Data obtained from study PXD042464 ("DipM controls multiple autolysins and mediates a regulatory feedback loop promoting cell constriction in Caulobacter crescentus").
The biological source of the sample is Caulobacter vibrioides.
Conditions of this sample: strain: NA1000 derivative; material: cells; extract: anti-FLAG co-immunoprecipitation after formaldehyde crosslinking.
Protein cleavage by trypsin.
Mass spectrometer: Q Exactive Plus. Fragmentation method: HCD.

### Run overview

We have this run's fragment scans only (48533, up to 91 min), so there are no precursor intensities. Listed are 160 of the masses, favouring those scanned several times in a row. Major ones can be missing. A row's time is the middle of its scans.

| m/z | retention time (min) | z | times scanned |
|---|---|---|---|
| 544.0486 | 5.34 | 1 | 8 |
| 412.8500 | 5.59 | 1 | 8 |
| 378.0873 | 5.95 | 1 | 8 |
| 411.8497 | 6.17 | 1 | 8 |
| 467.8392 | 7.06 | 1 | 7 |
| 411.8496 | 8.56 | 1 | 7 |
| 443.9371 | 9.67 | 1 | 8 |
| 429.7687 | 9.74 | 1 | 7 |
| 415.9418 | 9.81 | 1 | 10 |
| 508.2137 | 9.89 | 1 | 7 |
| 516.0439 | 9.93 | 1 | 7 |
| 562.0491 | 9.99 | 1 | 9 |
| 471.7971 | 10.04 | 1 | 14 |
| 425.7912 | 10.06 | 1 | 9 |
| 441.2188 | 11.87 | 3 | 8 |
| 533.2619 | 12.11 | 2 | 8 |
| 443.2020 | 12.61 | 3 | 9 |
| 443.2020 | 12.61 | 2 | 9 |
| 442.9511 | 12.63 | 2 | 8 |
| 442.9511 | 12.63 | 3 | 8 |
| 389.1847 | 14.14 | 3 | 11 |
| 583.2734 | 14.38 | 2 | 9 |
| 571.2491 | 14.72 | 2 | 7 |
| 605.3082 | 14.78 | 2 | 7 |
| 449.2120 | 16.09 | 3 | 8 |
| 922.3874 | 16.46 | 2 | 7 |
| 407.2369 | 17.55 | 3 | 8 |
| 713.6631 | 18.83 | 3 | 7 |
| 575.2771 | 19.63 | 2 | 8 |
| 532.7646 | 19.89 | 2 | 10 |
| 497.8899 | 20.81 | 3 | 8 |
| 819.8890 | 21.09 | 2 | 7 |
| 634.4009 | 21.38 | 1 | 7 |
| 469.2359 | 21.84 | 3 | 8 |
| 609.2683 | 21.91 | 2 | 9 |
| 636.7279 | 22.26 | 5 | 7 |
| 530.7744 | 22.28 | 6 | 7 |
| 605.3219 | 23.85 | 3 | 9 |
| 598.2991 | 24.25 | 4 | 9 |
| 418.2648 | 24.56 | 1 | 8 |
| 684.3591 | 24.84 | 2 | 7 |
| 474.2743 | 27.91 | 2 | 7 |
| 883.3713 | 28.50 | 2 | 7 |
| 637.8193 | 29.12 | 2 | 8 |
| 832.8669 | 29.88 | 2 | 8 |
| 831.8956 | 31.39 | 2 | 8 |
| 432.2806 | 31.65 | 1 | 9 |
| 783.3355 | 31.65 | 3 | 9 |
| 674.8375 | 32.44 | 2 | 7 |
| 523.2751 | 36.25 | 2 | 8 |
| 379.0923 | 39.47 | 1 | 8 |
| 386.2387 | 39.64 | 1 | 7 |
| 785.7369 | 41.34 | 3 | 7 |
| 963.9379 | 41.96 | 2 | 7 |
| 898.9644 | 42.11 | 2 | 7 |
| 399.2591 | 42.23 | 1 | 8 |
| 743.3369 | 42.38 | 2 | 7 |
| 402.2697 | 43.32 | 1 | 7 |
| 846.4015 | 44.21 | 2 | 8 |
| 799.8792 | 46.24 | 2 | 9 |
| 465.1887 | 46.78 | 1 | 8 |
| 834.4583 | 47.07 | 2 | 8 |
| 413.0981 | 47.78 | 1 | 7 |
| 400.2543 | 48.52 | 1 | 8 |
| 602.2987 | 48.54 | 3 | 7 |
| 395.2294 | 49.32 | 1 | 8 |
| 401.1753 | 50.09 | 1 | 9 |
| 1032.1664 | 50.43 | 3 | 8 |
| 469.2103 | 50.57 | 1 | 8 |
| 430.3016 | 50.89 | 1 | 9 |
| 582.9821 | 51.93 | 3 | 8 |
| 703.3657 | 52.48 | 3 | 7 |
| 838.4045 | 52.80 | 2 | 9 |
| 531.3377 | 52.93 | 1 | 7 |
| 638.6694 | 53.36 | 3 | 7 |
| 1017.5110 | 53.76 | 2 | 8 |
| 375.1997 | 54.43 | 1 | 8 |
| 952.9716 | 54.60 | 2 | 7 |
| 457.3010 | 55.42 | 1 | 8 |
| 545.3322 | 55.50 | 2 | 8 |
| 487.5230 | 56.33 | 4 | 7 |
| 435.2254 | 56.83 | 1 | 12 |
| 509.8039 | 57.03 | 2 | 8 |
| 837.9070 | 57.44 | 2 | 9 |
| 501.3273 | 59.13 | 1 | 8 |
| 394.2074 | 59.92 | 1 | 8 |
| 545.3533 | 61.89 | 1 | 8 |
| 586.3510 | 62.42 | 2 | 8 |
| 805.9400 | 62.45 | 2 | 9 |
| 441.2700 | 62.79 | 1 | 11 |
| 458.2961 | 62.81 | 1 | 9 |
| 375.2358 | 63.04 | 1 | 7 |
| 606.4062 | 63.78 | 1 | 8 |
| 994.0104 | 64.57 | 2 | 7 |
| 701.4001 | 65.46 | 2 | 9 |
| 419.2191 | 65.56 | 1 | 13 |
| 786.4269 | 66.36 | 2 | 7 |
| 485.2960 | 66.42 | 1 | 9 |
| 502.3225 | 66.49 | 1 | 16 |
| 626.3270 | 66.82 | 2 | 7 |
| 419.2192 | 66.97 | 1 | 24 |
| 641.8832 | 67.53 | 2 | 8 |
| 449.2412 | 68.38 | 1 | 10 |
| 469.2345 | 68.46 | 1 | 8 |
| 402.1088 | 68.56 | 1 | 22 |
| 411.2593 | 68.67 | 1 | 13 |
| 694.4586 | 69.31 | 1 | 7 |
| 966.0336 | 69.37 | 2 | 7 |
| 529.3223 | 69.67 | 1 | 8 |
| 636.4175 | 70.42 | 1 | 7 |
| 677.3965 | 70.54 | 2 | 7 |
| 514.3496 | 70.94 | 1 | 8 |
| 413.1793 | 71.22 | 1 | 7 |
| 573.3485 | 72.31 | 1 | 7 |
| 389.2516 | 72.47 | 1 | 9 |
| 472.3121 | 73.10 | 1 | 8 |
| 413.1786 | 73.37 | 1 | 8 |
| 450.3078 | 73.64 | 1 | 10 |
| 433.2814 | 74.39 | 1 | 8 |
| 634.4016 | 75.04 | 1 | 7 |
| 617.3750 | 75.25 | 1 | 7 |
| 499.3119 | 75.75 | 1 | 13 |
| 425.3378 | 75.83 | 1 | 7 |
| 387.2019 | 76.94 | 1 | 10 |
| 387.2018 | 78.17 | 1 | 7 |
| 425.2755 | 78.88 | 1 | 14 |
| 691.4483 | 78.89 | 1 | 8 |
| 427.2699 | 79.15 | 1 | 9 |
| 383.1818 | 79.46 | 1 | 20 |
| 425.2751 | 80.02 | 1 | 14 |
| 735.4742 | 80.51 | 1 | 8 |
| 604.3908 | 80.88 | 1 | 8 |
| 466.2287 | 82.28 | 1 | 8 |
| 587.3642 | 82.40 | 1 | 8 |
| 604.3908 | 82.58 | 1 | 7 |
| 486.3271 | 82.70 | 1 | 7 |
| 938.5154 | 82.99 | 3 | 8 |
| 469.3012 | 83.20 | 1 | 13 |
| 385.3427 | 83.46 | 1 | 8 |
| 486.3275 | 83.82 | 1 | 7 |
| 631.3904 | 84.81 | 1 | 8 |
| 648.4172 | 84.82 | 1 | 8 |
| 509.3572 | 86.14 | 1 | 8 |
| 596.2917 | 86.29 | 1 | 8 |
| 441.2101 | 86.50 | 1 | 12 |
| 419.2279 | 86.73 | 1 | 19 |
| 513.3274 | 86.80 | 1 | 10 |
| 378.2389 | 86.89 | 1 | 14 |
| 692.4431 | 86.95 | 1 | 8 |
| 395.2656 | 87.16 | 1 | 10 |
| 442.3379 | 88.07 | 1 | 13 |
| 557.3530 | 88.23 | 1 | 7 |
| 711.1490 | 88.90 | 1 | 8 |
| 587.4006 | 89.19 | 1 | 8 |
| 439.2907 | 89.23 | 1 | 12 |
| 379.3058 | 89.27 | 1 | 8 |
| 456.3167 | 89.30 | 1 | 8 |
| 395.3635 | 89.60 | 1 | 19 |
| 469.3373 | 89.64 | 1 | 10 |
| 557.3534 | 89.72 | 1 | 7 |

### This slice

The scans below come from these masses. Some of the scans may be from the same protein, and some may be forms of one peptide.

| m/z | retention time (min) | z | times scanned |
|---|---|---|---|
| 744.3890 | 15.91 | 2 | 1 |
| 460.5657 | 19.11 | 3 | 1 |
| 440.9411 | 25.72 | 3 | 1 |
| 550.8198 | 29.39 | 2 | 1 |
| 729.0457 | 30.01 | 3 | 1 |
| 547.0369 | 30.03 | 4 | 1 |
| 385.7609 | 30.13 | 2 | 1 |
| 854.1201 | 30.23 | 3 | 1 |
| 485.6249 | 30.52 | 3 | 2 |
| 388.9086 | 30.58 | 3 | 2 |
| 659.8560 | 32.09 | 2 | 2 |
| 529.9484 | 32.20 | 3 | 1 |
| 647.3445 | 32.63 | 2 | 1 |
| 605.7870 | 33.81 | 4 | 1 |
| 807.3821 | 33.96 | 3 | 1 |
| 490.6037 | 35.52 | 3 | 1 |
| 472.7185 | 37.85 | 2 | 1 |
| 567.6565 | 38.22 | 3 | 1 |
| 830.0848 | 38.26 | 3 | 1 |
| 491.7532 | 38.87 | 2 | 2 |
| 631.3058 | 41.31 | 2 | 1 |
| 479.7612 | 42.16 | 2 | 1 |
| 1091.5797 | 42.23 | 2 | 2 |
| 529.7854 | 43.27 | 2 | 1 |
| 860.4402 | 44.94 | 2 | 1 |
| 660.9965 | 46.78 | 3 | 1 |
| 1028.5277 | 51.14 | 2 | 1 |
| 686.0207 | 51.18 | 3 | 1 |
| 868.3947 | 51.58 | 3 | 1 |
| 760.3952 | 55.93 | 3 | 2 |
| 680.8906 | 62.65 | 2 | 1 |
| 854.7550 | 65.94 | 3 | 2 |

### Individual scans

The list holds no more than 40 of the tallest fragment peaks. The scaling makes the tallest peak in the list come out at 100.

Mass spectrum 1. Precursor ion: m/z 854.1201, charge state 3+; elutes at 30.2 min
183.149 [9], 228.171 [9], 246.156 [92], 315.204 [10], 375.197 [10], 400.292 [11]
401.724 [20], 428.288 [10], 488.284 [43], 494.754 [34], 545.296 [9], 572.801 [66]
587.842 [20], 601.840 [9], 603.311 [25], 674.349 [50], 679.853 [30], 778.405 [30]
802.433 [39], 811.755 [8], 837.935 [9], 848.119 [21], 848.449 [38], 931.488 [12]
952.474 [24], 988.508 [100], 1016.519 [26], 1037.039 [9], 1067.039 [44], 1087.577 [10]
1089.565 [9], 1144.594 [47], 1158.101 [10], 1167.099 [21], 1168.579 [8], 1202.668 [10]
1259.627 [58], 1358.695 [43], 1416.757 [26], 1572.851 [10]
Peak identities: no assignments
Proposed peptide: not identified

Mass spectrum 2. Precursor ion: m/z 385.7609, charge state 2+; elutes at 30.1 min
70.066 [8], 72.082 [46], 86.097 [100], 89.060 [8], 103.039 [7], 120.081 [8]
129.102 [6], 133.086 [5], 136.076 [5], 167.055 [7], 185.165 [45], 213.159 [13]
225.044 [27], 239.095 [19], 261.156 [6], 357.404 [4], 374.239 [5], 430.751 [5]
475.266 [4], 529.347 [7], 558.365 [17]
Peak identities: 72.082 = immonium V | 86.097 = immonium L/I | 129.102 = y1-H2O | 185.165 = a2 | 213.159 = b2 | 261.156 = y2 | 374.239 = y3 | 558.365 = y5
Proposed peptide: VILALNK
Assignment confidence: good, 90%
Source protein: GTPase Era (era, B8H630)

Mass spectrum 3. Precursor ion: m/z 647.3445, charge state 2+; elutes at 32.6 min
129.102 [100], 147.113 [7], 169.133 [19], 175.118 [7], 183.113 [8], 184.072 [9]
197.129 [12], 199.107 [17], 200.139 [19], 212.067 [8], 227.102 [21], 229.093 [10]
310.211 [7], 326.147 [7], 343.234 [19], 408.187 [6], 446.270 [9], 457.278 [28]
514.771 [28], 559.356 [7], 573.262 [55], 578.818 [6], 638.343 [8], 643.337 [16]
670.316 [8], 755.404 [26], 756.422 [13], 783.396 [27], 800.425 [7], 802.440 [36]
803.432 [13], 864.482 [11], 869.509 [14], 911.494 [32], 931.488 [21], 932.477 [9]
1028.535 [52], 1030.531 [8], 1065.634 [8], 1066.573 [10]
Peak identities: 129.102 = y1-H2O | 147.113 = y1 | 200.139 = a2 | 343.234 = y3 | 638.343 = prec-H2O++ | 864.482 = y8 | 1066.573 = y10
Proposed peptide: QVAMTSVAYPVK
Assignment confidence: good, 90%
Source protein: Methyl-accepting chemotaxis protein (CCNA_02364, A0A0H3CBW6)

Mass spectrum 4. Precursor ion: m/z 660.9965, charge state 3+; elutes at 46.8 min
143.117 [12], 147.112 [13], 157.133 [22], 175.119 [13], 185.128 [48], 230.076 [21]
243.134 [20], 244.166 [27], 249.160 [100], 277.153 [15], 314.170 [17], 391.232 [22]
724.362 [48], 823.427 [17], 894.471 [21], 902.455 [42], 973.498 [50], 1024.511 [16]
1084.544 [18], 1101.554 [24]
Peak identities: no assignments
Proposed peptide: no confident match

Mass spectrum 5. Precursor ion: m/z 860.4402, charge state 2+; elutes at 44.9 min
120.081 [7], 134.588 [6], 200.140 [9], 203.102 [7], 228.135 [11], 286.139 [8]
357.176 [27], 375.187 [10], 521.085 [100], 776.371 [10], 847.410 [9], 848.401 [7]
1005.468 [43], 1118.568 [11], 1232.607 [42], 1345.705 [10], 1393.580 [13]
Peak identities: 200.140 = internal IN-CO | 203.102 = b2 | 228.135 = internal IN | 286.139 = b3-H2O | 357.176 = b4-H2O | 375.187 = b4 | 776.371 = y7 | 847.410 = y8 | 1005.468 = y10 | 1118.568 = y11 | 1232.607 = y12 | 1345.705 = y13
Proposed peptide: TTTAINLGTALAAC[Carbamidomethyl]GER
Assignment confidence: good, 90%
Source protein: Chromosome partitioning protein ParA (parA, B8GW31)

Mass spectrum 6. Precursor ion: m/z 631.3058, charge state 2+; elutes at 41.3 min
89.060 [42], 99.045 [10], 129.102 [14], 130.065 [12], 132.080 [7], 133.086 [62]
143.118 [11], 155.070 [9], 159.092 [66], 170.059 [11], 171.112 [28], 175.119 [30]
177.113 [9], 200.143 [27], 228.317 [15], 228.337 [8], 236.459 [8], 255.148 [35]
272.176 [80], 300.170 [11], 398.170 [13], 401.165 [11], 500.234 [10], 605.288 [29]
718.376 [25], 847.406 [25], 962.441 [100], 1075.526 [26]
Peak identities: 159.092 = immonium W | 175.119 = y1 | 272.176 = a2 | 300.170 = b2 | 605.288 = y5 | 718.376 = y6 | 962.441 = y8 | 1075.526 = y9
Proposed peptide: WLDELTEAER
Assignment confidence: firm, 99%
Source protein: GumN superfamily protein (CCNA_00734, A0A0H3C655)

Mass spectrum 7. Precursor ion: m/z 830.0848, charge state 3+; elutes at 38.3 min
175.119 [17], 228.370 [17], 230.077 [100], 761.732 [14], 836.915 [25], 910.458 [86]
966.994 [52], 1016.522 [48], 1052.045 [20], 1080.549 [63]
Peak identities: no assignments
Proposed peptide: unassigned

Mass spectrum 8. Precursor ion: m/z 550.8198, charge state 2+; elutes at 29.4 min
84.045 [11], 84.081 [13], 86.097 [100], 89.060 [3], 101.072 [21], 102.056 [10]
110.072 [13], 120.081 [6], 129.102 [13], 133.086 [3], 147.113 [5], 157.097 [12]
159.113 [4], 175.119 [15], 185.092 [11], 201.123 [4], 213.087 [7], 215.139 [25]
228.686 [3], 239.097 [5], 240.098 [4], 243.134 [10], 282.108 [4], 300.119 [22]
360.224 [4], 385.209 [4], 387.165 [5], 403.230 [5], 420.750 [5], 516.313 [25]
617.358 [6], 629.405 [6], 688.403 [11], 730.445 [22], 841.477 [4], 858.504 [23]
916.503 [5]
Peak identities: 84.045 = immonium E-H2O | 86.097 = immonium L/I | 101.072 = immonium Q | 102.056 = immonium E | 175.119 = y1 | 215.139 = a2 | 243.134 = b2 | 403.230 = y3 | 420.750 = y7-H2O++ | 516.313 = y4 | 730.445 = y6 | 841.477 = y7-NH3 | 858.504 = y7
Proposed peptide: IEQTILVER
Assignment confidence: firm, 99%
Source protein: GTPase Era (era, B8H630)

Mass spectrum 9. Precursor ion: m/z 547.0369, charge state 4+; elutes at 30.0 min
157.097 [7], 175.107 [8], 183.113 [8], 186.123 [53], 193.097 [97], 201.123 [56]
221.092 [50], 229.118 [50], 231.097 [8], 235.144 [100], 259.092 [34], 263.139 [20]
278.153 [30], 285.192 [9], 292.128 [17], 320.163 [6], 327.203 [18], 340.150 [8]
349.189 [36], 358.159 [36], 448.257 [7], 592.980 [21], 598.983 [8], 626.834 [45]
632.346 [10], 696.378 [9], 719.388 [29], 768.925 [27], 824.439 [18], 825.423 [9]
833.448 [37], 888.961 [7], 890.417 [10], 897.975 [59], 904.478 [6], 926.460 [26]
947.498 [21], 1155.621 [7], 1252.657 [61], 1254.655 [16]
Peak identities: 157.097 = internal VG | 186.123 = internal GK | 193.097 = internal GY-CO | 201.123 = internal VE-CO | 221.092 = internal GY | 229.118 = internal VE | 231.097 = internal TE | 235.144 = internal YV-CO | 259.092 = internal EE | 263.139 = internal YV | 278.153 = y2 | 285.192 = internal VGK | 292.128 = b3 | 320.163 = internal GYV | 327.203 = internal KPT | 340.150 = internal VEE-H2O | 349.189 = y3 | 358.159 = internal VEE | 448.257 = y4 | 598.983 = y16+++ | 626.834 = y11++ | 696.378 = y6 | 719.388 = y13++ | 768.925 = y14++ | 824.439 = y15-H2O++ | 825.423 = y7 | 833.448 = y15++ | 888.961 = y16-H2O++ | 897.975 = y16++ | 926.460 = y8 | 947.498 = y17++ | 1155.621 = y10 | 1252.657 = y11
Proposed peptide: AGYVEEVGKPTKTETFVAMK
Assignment confidence: firm, 99%
Source protein: Glucose-6-phosphate 1-dehydrogenase (zwf, A0A0H3C940)

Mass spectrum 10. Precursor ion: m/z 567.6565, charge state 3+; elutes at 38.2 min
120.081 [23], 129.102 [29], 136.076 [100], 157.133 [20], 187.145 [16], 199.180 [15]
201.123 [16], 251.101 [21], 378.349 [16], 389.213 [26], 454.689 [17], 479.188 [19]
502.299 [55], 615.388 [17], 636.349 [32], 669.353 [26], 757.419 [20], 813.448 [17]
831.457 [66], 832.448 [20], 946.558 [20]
Peak identities: 129.102 = y1-H2O | 389.213 = y3 | 502.299 = y4 | 615.388 = y5 | 669.353 = b7-NH3 | 757.419 = b8 | 813.448 = y7-H2O | 831.457 = y7
Proposed peptide: QTGKTAVAIDTILNQK
Assignment confidence: good, 90%
Source protein: ATP synthase subunit alpha (atpA, B8H5I2)

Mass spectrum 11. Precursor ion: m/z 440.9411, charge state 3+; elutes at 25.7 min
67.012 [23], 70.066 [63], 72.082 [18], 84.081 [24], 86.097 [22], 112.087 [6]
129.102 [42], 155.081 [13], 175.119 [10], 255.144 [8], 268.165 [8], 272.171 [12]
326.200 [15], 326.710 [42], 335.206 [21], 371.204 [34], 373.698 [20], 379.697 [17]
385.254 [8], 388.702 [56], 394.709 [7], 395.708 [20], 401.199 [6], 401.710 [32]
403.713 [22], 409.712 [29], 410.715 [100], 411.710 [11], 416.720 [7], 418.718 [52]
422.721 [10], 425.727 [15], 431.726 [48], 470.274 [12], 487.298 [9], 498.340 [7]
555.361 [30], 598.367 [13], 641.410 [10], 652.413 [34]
Peak identities: 70.066 = immonium P | 72.082 = immonium V | 84.081 = immonium K-NH3 | 86.097 = immonium L/I | 112.087 = immonium R-NH3 | 175.119 = y1 | 255.144 = y2-NH3 | 268.165 = internal PGI | 272.171 = y2 | 326.200 = b6-H2O++ | 326.710 = y6++ | 335.206 = b6++ | 371.204 = b3 | 385.254 = y3 | 470.274 = b4 | 498.340 = y4 | 555.361 = y5 | 598.367 = b5 | 652.413 = y6
Proposed peptide: RVDVKAPGIIPR
Assignment confidence: firm, 99%
Source protein: ATP synthase subunit alpha (atpA, B8H5I2)

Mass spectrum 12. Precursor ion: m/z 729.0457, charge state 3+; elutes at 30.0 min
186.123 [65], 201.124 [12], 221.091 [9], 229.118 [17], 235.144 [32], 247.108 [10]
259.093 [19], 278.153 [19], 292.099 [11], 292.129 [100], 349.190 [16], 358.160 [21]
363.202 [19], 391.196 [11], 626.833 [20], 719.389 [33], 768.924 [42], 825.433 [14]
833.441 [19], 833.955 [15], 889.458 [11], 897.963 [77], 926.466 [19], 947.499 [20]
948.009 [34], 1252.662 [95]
Same neutral mass as scan 9, at another charge and at about the same time. Shared peaks include that scan's y8, y11, y11++, y13++, y14++, y15++, y16++ and y17++.
Peak identities: 186.123 = internal GK | 201.124 = internal VE-CO | 221.091 = internal GY | 229.118 = internal VE | 259.093 = internal EE | 278.153 = y2 | 292.129 = b3 | 349.190 = y3 | 358.160 = internal VEE | 363.202 = a4 | 391.196 = b4 | 626.833 = y11++ | 719.389 = y13++ | 768.924 = y14++ | 833.441 = y15++ | 889.458 = y16-NH3++ | 897.963 = y16++ | 926.466 = y8 | 947.499 = y17++ | 948.009 = y17++ isotope | 1252.662 = y11
Proposed peptide: AGYVEEVGKPTKTETFVAMK
Assignment confidence: firm, 99%
Source protein: Glucose-6-phosphate 1-dehydrogenase (zwf, A0A0H3C940)

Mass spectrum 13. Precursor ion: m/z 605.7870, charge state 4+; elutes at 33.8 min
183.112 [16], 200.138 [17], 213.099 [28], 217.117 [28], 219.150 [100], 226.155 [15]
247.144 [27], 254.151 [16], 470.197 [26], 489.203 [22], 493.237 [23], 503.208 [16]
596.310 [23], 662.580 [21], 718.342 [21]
Peak identities: 213.099 = y2 | 219.150 = a2 | 247.144 = b2 | 254.151 = internal PGV | 470.197 = y5 | 493.237 = y10++ | 718.342 = b14++
Proposed peptide: FVAATDAGHDEHLAPGVYVDAAGH
Assignment confidence: tentative, 60%
Alternative assignments: another sequence or form [tentative, 40%]
Source protein: Zinc-finger domain protein (CCNA_00189, A0A0H3C5C9), if the peptide is right

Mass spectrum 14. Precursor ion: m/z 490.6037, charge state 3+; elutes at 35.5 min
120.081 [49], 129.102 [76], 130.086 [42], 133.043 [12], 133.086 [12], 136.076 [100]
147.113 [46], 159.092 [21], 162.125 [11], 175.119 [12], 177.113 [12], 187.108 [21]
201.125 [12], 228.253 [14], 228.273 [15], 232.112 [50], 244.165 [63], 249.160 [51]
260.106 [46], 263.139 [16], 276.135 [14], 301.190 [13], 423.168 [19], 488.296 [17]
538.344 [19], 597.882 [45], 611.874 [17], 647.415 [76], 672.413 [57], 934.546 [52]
Peak identities: 133.043 = immonium C(cam) | 136.076 = immonium Y | 175.119 = y1 | 249.160 = a2 | 301.190 = y5++ | 423.168 = internal YC[Carbamidomethyl]V | 488.296 = y4 | 672.413 = y6 | 934.546 = y8
Proposed peptide: LYC[Carbamidomethyl]VYVAIGQKR
Assignment confidence: good, 90%
Source protein: ATP synthase subunit alpha (atpA, B8H5I2)

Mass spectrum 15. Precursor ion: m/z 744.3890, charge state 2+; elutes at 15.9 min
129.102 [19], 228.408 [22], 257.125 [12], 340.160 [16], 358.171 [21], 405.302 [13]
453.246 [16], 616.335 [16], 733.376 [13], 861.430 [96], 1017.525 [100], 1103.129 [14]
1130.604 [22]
Peak identities: 129.102 = y1-H2O | 257.125 = b3 | 340.160 = b4-H2O | 358.171 = b4 | 453.246 = b5-H2O | 616.335 = y12++ | 733.376 = y6 | 861.430 = y8 | 1017.525 = y10 | 1130.604 = y11
Proposed peptide: AGQTLGVGAGQMNRK
Assignment confidence: good, 90%
Source protein: Bifunctional purine biosynthesis protein PurH (purH, Q9ABY4)

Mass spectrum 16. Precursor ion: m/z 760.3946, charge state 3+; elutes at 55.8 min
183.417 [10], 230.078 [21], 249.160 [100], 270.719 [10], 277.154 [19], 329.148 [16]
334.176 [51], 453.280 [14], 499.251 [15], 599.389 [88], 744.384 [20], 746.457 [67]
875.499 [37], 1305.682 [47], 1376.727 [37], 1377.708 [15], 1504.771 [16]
Peak identities: 230.078 = internal DN | 249.160 = a2 | 277.154 = b2 | 329.148 = internal DNV | 334.176 = b3 | 453.280 = internal PKAGV | 599.389 = y6 | 744.384 = y14-NH3++ | 746.457 = y7 | 875.499 = y8 | 1305.682 = y12 | 1376.727 = y13 | 1504.771 = y14
Proposed peptide: IYGLDNVQAGEMLEFPKAGVK
Assignment confidence: good, 90%
Source protein: ATP synthase subunit alpha (atpA, B8H5I2)

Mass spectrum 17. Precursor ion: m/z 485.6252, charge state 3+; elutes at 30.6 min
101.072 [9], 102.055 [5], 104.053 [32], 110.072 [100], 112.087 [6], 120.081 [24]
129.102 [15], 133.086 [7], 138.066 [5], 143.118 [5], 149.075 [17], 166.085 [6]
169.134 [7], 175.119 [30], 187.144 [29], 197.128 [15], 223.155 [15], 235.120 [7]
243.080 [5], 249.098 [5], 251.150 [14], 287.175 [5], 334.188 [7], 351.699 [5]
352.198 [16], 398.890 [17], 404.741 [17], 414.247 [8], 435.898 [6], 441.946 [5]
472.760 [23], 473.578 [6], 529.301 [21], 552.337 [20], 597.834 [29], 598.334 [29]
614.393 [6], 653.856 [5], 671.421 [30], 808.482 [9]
Peak identities: 110.072 = immonium H | 112.087 = immonium R-NH3 | 175.119 = y1 | 187.144 = a2 | 197.128 = b2-H2O | 223.155 = internal LH-CO | 235.120 = internal HP | 251.150 = internal LH | 334.188 = b3-H2O | 352.198 = b3 | 404.741 = y8++ | 414.247 = y12+++ | 552.337 = y11++ | 614.393 = y6 | 671.421 = y7 | 808.482 = y8
Proposed peptide: TLHPVVHGGLLGVR
Assignment confidence: good, 90%
Source protein: Bifunctional purine biosynthesis protein PurH (purH, Q9ABY4)

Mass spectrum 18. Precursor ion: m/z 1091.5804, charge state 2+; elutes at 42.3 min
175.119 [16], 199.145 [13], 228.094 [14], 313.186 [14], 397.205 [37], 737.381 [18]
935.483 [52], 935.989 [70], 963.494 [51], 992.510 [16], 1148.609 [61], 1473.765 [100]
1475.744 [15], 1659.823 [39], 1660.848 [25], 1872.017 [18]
Peak identities: 175.119 = y1 | 199.145 = b2 | 313.186 = b3 | 397.205 = internal PLGE | 737.381 = y13++ | 935.483 = y17++ | 935.989 = y17++ isotope | 963.494 = y8 | 992.510 = y18++ | 1148.609 = y10 | 1473.765 = y13 | 1659.823 = y15
Proposed peptide: VVNPLGEPIDGKGPIQYTER
Assignment confidence: good, 90%
Source protein: ATP synthase subunit alpha (atpA, B8H5I2)

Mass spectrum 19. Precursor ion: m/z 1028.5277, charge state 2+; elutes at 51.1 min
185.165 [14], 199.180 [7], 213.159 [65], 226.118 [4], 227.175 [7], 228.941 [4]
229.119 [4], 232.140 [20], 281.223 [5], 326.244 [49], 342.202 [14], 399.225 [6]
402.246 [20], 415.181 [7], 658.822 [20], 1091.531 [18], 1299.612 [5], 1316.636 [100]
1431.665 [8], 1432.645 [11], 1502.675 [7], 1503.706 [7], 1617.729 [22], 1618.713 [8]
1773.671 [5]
Peak identities: 185.165 = a2 | 199.180 = internal LL-CO | 213.159 = b2 | 226.118 = internal PQ | 227.175 = internal LL | 229.119 = internal ID | 232.140 = y2 | 326.244 = b3 | 342.202 = internal LID | 402.246 = y4 | 415.181 = internal IDAD | 658.822 = y13++ | 1091.531 = y11 | 1299.612 = y13-NH3 | 1316.636 = y13 | 1431.665 = y14 | 1617.729 = y16
Proposed peptide: VLLIDADPQGNC[Carbamidomethyl]STGLGIGR
Assignment confidence: good, 90%
Source protein: Chromosome partitioning protein ParA (parA, B8GW31)

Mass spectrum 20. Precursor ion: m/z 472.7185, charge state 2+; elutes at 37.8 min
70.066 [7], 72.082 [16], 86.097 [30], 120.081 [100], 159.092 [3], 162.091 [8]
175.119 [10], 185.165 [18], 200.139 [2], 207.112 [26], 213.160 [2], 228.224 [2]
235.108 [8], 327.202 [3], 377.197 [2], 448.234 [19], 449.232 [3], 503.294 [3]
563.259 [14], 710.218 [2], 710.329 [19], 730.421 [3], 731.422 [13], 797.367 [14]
Peak identities: 120.081 = immonium F | 175.119 = y1 | 207.112 = a2 | 235.108 = b2 | 377.197 = y3 | 448.234 = y4 | 563.259 = y5 | 710.329 = y6 | 797.367 = y7
Proposed peptide: FSFDAAMR
Assignment confidence: firm, 99%
Source protein: Ornithine carbamoyltransferase (argF, Q9A653)

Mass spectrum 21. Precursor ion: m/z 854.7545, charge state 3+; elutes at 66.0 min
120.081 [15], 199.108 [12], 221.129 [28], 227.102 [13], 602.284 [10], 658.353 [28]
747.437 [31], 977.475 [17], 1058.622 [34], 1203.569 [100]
Peak identities: 120.081 = immonium F | 199.108 = internal TP | 227.102 = internal PE | 602.284 = y11++ | 658.353 = y6 | 977.475 = y9 | 1203.569 = y11
Proposed peptide: AAADAAQATGFLSALPEGFDTPVGER
Assignment confidence: tentative, 60%
Alternative assignments: another sequence or form [tentative, 40%]
Source protein: Multidrug/protein/lipid ABC transporter family, ATP-binding and permease protein (CCNA_03383, A0A0H3CD50), if the peptide is right

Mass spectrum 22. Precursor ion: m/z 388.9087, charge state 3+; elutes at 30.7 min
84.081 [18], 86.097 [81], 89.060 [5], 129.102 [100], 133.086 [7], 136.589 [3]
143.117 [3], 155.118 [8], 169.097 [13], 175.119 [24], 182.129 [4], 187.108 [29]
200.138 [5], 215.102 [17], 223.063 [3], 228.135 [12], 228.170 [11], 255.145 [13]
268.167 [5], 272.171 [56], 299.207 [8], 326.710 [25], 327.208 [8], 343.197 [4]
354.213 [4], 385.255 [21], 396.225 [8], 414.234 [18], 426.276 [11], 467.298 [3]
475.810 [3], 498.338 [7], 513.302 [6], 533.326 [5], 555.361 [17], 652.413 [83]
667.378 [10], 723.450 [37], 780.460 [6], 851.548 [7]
Against scan 11, the neutral mass is about 156.10 Da lighter. Recurring here: scan 11's y1, y2, y3, y4, y5, y6 and y6++. Moved by the same mass: that scan's b3 to 215.102 (b2 here).
Peak identities: 84.081 = immonium K-NH3 | 86.097 = immonium L/I | 136.589 = y2++ | 169.097 = internal AP | 175.119 = y1 | 187.108 = a2 | 200.138 = internal KA | 215.102 = b2 | 228.170 = internal VK | 255.145 = y2-NH3 | 268.167 = internal PGI | 272.171 = y2 | 299.207 = internal VKA | 326.710 = y6++ | 343.197 = internal DVK | 354.213 = internal KAPG | 385.255 = y3 | 414.234 = internal DVKA | 426.276 = y8++ | 467.298 = y9-NH3++ | 475.810 = y9++ | 498.338 = y4 | 513.302 = b5 | 533.326 = y10++ | 555.361 = y5 | 652.413 = y6 | 667.378 = b7 | 723.450 = y7 | 780.460 = b8 | 851.548 = y8
Proposed peptide: VDVKAPGIIPR
Assignment confidence: firm, 99%
Source protein: ATP synthase subunit alpha (atpA, B8H5I2)

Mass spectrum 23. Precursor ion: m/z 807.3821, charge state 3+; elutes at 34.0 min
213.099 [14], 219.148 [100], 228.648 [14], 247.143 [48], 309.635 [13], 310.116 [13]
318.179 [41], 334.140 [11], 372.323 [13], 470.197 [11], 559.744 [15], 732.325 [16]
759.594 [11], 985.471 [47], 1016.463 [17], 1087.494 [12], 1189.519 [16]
Peak identities: 213.099 = y2 | 219.148 = a2 | 247.143 = b2 | 310.116 = internal GHD | 318.179 = b3 | 470.197 = y5 | 732.325 = y7 | 985.471 = y10 | 1016.463 = y20++ | 1087.494 = y22++
Proposed peptide: FVAATDAGHDEHLAPGVYVDAAGH
Assignment confidence: good, 90%
Source protein: Zinc-finger domain protein (CCNA_00189, A0A0H3C5C9)

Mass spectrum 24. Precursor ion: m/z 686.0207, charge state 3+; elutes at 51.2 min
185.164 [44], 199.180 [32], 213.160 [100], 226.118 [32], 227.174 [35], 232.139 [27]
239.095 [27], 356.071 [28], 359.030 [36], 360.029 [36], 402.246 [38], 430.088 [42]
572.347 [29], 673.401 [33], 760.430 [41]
The same neutral mass as scan 19, at another charge and at about the same time. Shared peaks include scan 19's b2, y2 and y4.
Peak identities: 185.164 = a2 | 199.180 = internal LL-CO | 213.160 = b2 | 226.118 = internal PQ | 227.174 = internal LL | 232.139 = y2 | 402.246 = y4 | 572.347 = y6 | 673.401 = y7 | 760.430 = y8
Proposed peptide: VLLIDADPQGNC[Carbamidomethyl]STGLGIGR
Assignment confidence: good, 90%
Source protein: Chromosome partitioning protein ParA (parA, B8GW31)

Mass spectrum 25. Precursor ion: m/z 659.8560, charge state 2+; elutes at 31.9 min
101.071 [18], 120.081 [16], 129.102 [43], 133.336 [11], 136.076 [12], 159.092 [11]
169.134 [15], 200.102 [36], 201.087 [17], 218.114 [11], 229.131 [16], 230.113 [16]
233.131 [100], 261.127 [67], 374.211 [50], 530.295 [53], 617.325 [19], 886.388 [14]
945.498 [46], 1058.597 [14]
Peak identities: 129.102 = y1-H2O | 233.131 = a2 | 261.127 = b2 | 374.211 = b3 | 945.498 = y8 | 1058.597 = y9
Proposed peptide: M[Oxidation]LIVALDDREK
Assignment confidence: tentative, 60%
Alternative assignments: another sequence or form [tentative, 40%]
Source protein: Glutathione-regulated potassium-efflux system protein kefB (kefB, A0A0H3C409), if the peptide is right

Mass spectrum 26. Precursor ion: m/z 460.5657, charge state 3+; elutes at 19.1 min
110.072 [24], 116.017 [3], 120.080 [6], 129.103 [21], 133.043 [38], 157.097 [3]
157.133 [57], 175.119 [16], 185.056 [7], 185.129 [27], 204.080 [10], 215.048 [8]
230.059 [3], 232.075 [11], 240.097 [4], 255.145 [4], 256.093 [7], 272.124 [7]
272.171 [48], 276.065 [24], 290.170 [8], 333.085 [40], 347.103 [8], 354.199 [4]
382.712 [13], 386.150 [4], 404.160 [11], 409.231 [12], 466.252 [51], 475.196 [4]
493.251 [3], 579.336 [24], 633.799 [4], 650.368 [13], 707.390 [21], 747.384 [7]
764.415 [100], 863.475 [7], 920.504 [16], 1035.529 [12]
Peak identities: 110.072 = immonium H | 129.103 = internal GV-CO | 133.043 = immonium C(cam) | 157.097 = internal GV | 157.133 = a2 | 175.119 = y1 | 185.129 = b2 | 204.080 = internal AC[Carbamidomethyl]-CO | 232.075 = internal AC[Carbamidomethyl] | 255.145 = y2-NH3 | 272.124 = internal DGV | 272.171 = y2 | 276.065 = internal C[Carbamidomethyl]D | 290.170 = y5++ | 333.085 = internal C[Carbamidomethyl]DG | 347.103 = internal AC[Carbamidomethyl]D | 354.199 = y7++ | 382.712 = y8++ | 409.231 = y3 | 466.252 = y4 | 579.336 = y5 | 633.799 = y13++ | 650.368 = y6 | 707.390 = y7 | 747.384 = y8-NH3 | 764.415 = y8 | 863.475 = y9 | 920.504 = y10 | 1035.529 = y11
Proposed peptide: IAC[Carbamidomethyl]DGVGGALGHPR
Assignment confidence: firm, 99%
Source protein: Zinc-finger domain protein (CCNA_00189, A0A0H3C5C9)

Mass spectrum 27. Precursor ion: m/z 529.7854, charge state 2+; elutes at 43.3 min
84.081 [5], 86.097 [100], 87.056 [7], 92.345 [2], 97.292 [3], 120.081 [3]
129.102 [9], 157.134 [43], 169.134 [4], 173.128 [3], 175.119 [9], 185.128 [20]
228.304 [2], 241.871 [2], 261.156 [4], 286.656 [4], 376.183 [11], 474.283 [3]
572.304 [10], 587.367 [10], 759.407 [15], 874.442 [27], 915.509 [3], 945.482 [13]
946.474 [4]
Peak identities: 86.097 = immonium L/I | 157.134 = a2 | 175.119 = y1 | 185.128 = b2 | 474.283 = y3 | 587.367 = y4 | 759.407 = y6 | 874.442 = y7 | 945.482 = y8
Proposed peptide: LADGDLIWR
Assignment confidence: firm, 99%
Source protein: Methyl-accepting chemotaxis protein (CCNA_02364, A0A0H3CBW6)

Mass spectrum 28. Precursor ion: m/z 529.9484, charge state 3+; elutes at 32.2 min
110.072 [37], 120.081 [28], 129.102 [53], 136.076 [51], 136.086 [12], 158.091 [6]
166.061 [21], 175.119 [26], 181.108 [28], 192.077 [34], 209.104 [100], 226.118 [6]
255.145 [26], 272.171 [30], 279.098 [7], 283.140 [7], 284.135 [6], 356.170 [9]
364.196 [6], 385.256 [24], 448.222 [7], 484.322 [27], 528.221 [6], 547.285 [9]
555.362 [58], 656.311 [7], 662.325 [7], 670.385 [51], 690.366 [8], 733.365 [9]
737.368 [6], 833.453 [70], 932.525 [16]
Peak identities: 110.072 = immonium H | 120.081 = immonium F | 136.076 = immonium Y | 158.091 = y1-NH3 | 175.119 = y1 | 181.108 = a2 | 209.104 = b2 | 255.145 = y2-NH3 | 272.171 = y2 | 279.098 = internal YD | 356.170 = b3 | 385.256 = y3 | 448.222 = internal FGDK | 484.322 = y4 | 528.221 = b5 | 555.362 = y5 | 656.311 = b6 | 670.385 = y6 | 690.366 = y12++ | 737.368 = b7-H2O | 833.453 = y7 | 932.525 = y8
Proposed peptide: AHFGDKVYDAVIPR
Assignment confidence: firm, 99%
Source protein: Chromosome partitioning protein ParA (parA, B8GW31)

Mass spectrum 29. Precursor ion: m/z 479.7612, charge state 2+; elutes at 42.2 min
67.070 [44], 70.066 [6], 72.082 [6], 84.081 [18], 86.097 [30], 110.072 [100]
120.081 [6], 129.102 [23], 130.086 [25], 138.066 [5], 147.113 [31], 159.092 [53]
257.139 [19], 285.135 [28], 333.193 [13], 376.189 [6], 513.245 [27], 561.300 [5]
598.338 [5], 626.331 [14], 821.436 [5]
Peak identities: 84.081 = immonium K-NH3 | 86.097 = immonium L/I | 110.072 = immonium H | 120.081 = immonium F | 129.102 = y1-H2O | 130.086 = y1-NH3 | 147.113 = y1 | 159.092 = immonium W | 257.139 = a2 | 285.135 = b2 | 333.193 = y2 | 376.189 = internal FID | 513.245 = b4 | 561.300 = y4 | 598.338 = a5 | 626.331 = b5
Proposed peptide: HFIDLWK
Assignment confidence: firm, 99%
Source protein: Ornithine carbamoyltransferase (argF, Q9A653)

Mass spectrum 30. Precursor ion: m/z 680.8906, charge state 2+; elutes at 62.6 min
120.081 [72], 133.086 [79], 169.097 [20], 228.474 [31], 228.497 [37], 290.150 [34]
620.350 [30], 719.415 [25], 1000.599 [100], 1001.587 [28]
Peak identities: 120.081 = immonium F | 169.097 = internal AP | 290.150 = b3 | 620.350 = y6 | 719.415 = y7 | 1000.599 = y10
Proposed peptide: AAFAPAIVGAGFLR
Assignment confidence: good, 90%
Source protein: Vitamin B12-dependent ribonucleotide reductase (CCNA_01966, A0A0H3C970)

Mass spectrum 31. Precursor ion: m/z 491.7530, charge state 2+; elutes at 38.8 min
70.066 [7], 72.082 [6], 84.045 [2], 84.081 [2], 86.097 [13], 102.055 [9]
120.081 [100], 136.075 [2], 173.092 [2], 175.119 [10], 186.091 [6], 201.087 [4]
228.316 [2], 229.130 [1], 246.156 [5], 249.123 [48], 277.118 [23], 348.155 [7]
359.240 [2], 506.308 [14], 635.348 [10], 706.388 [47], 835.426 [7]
Peak identities: 84.045 = immonium E-H2O | 86.097 = immonium L/I | 102.055 = immonium E | 120.081 = immonium F | 173.092 = internal EA-CO | 175.119 = y1 | 201.087 = internal EA | 229.130 = y2-NH3 | 246.156 = y2 | 249.123 = a2 | 277.118 = b2 | 348.155 = b3 | 359.240 = y3 | 506.308 = y4 | 635.348 = y5 | 706.388 = y6 | 835.426 = y7
Proposed peptide: FEAEFLAR
Assignment confidence: firm, 99%
Source protein: ATP synthase subunit alpha (atpA, B8H5I2)

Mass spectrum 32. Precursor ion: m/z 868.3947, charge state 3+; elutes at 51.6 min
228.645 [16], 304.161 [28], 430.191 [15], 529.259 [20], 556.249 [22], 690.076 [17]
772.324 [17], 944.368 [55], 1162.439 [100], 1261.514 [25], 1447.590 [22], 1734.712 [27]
Peak identities: 304.161 = y2 | 556.249 = y4 | 772.324 = y6 | 944.368 = y8 | 1162.439 = y10 | 1261.514 = y11 | 1447.590 = y12 | 1734.712 = y15
Proposed peptide: AAVSGADVVVADTWVSMGDTDHDER
Assignment confidence: good, 90%
Source protein: Ornithine carbamoyltransferase (argF, Q9A653)

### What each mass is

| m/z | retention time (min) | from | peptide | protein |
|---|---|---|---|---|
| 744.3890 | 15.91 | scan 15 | AGQTLGVGAGQMNRK | purH |
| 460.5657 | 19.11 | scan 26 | IAC[Carbamidomethyl]DGVGGALGHPR | Zinc-finger domain protein (A0A0H3C5C9) |
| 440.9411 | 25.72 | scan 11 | RVDVKAPGIIPR | atpA |
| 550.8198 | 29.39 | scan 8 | IEQTILVER | era |
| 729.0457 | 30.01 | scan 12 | AGYVEEVGKPTKTETFVAMK | zwf |
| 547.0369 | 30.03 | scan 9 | AGYVEEVGKPTKTETFVAMK | zwf |
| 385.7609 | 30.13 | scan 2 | VILALNK | era |
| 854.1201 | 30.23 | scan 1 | no label | - |
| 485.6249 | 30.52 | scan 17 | TLHPVVHGGLLGVR | purH |
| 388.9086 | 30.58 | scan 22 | VDVKAPGIIPR | atpA |
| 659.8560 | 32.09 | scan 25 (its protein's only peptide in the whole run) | M[Oxidation]LIVALDDREK (uncertain) | kefB, if the peptide is right (rests on one peptide) |
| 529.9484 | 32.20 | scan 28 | AHFGDKVYDAVIPR | parA |
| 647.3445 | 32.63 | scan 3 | QVAMTSVAYPVK | Methyl-accepting chemotaxis protein (A0A0H3CBW6) |
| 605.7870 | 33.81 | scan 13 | FVAATDAGHDEHLAPGVYVDAAGH (uncertain) | Zinc-finger domain protein (A0A0H3C5C9), if the peptide is right |
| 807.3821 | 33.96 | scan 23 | FVAATDAGHDEHLAPGVYVDAAGH | Zinc-finger domain protein (A0A0H3C5C9) |
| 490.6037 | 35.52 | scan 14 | LYC[Carbamidomethyl]VYVAIGQKR | atpA |
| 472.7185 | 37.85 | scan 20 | FSFDAAMR | argF |
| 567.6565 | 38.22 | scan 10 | QTGKTAVAIDTILNQK | atpA |
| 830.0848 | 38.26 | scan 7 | no label | - |
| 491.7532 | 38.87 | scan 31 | FEAEFLAR | atpA |
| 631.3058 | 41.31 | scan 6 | WLDELTEAER | GumN superfamily protein (A0A0H3C655) |
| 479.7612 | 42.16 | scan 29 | HFIDLWK | argF |
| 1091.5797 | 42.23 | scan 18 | VVNPLGEPIDGKGPIQYTER | atpA |
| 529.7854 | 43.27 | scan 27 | LADGDLIWR | Methyl-accepting chemotaxis protein (A0A0H3CBW6) |
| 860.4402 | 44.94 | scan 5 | TTTAINLGTALAAC[Carbamidomethyl]GER | parA |
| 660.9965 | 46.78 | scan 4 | no label | - |
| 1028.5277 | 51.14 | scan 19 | VLLIDADPQGNC[Carbamidomethyl]STGLGIGR | parA |
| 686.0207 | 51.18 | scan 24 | VLLIDADPQGNC[Carbamidomethyl]STGLGIGR | parA |
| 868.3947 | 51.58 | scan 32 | AAVSGADVVVADTWVSMGDTDHDER | argF |
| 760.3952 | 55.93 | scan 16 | IYGLDNVQAGEMLEFPKAGVK | atpA |
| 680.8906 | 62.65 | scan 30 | AAFAPAIVGAGFLR | Vitamin B12-dependent ribonucleotide reductase (A0A0H3C970) |
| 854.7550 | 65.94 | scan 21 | AAADAAQATGFLSALPEGFDTPVGER (uncertain) | Multidrug/protein/lipid ABC transporter family, ATP-binding and permease protein (A0A0H3CD50), if the peptide is right |

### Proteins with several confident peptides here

- Scans 2 and 8: 2 peptides of GTPase Era (era, B8H630). These scans cover residues 135-141 and 246-254 of its 316 residues.
- Scans 3 and 27: 2 peptides of Methyl-accepting chemotaxis protein (CCNA_02364, A0A0H3CBW6). These scans cover residues 188-199 and 440-448 of its 781 residues.
- Scans 5, 19, 24 and 28: 3 peptides of Chromosome partitioning protein ParA (parA, B8GW31). These scans cover residues 21-57 and 208-221 of its 267 residues.
- Scans 10, 11, 14, 16, 18, 22 and 31: 7 peptides of ATP synthase subunit alpha (atpA, B8H5I2). These scans cover residues 41-61, 108-127, 129-140, 173-188, 200-211 and 465-472 of its 510 residues.
- Scans 15 and 17: 2 peptides of Bifunctional purine biosynthesis protein PurH (purH, Q9ABY4). These scans cover residues 79-92 and 437-451 of its 529 residues.
- Scans 20, 29 and 32: 3 peptides of Ornithine carbamoyltransferase (argF, Q9A653). These scans cover residues 6-12, 64-71 and 217-241 of its 311 residues.
- Scans 23 and 26: 2 peptides of Zinc-finger domain protein (CCNA_00189, A0A0H3C5C9). These scans cover residues 32-45 and 65-88 of its 88 residues. Scan 13 may belong here too.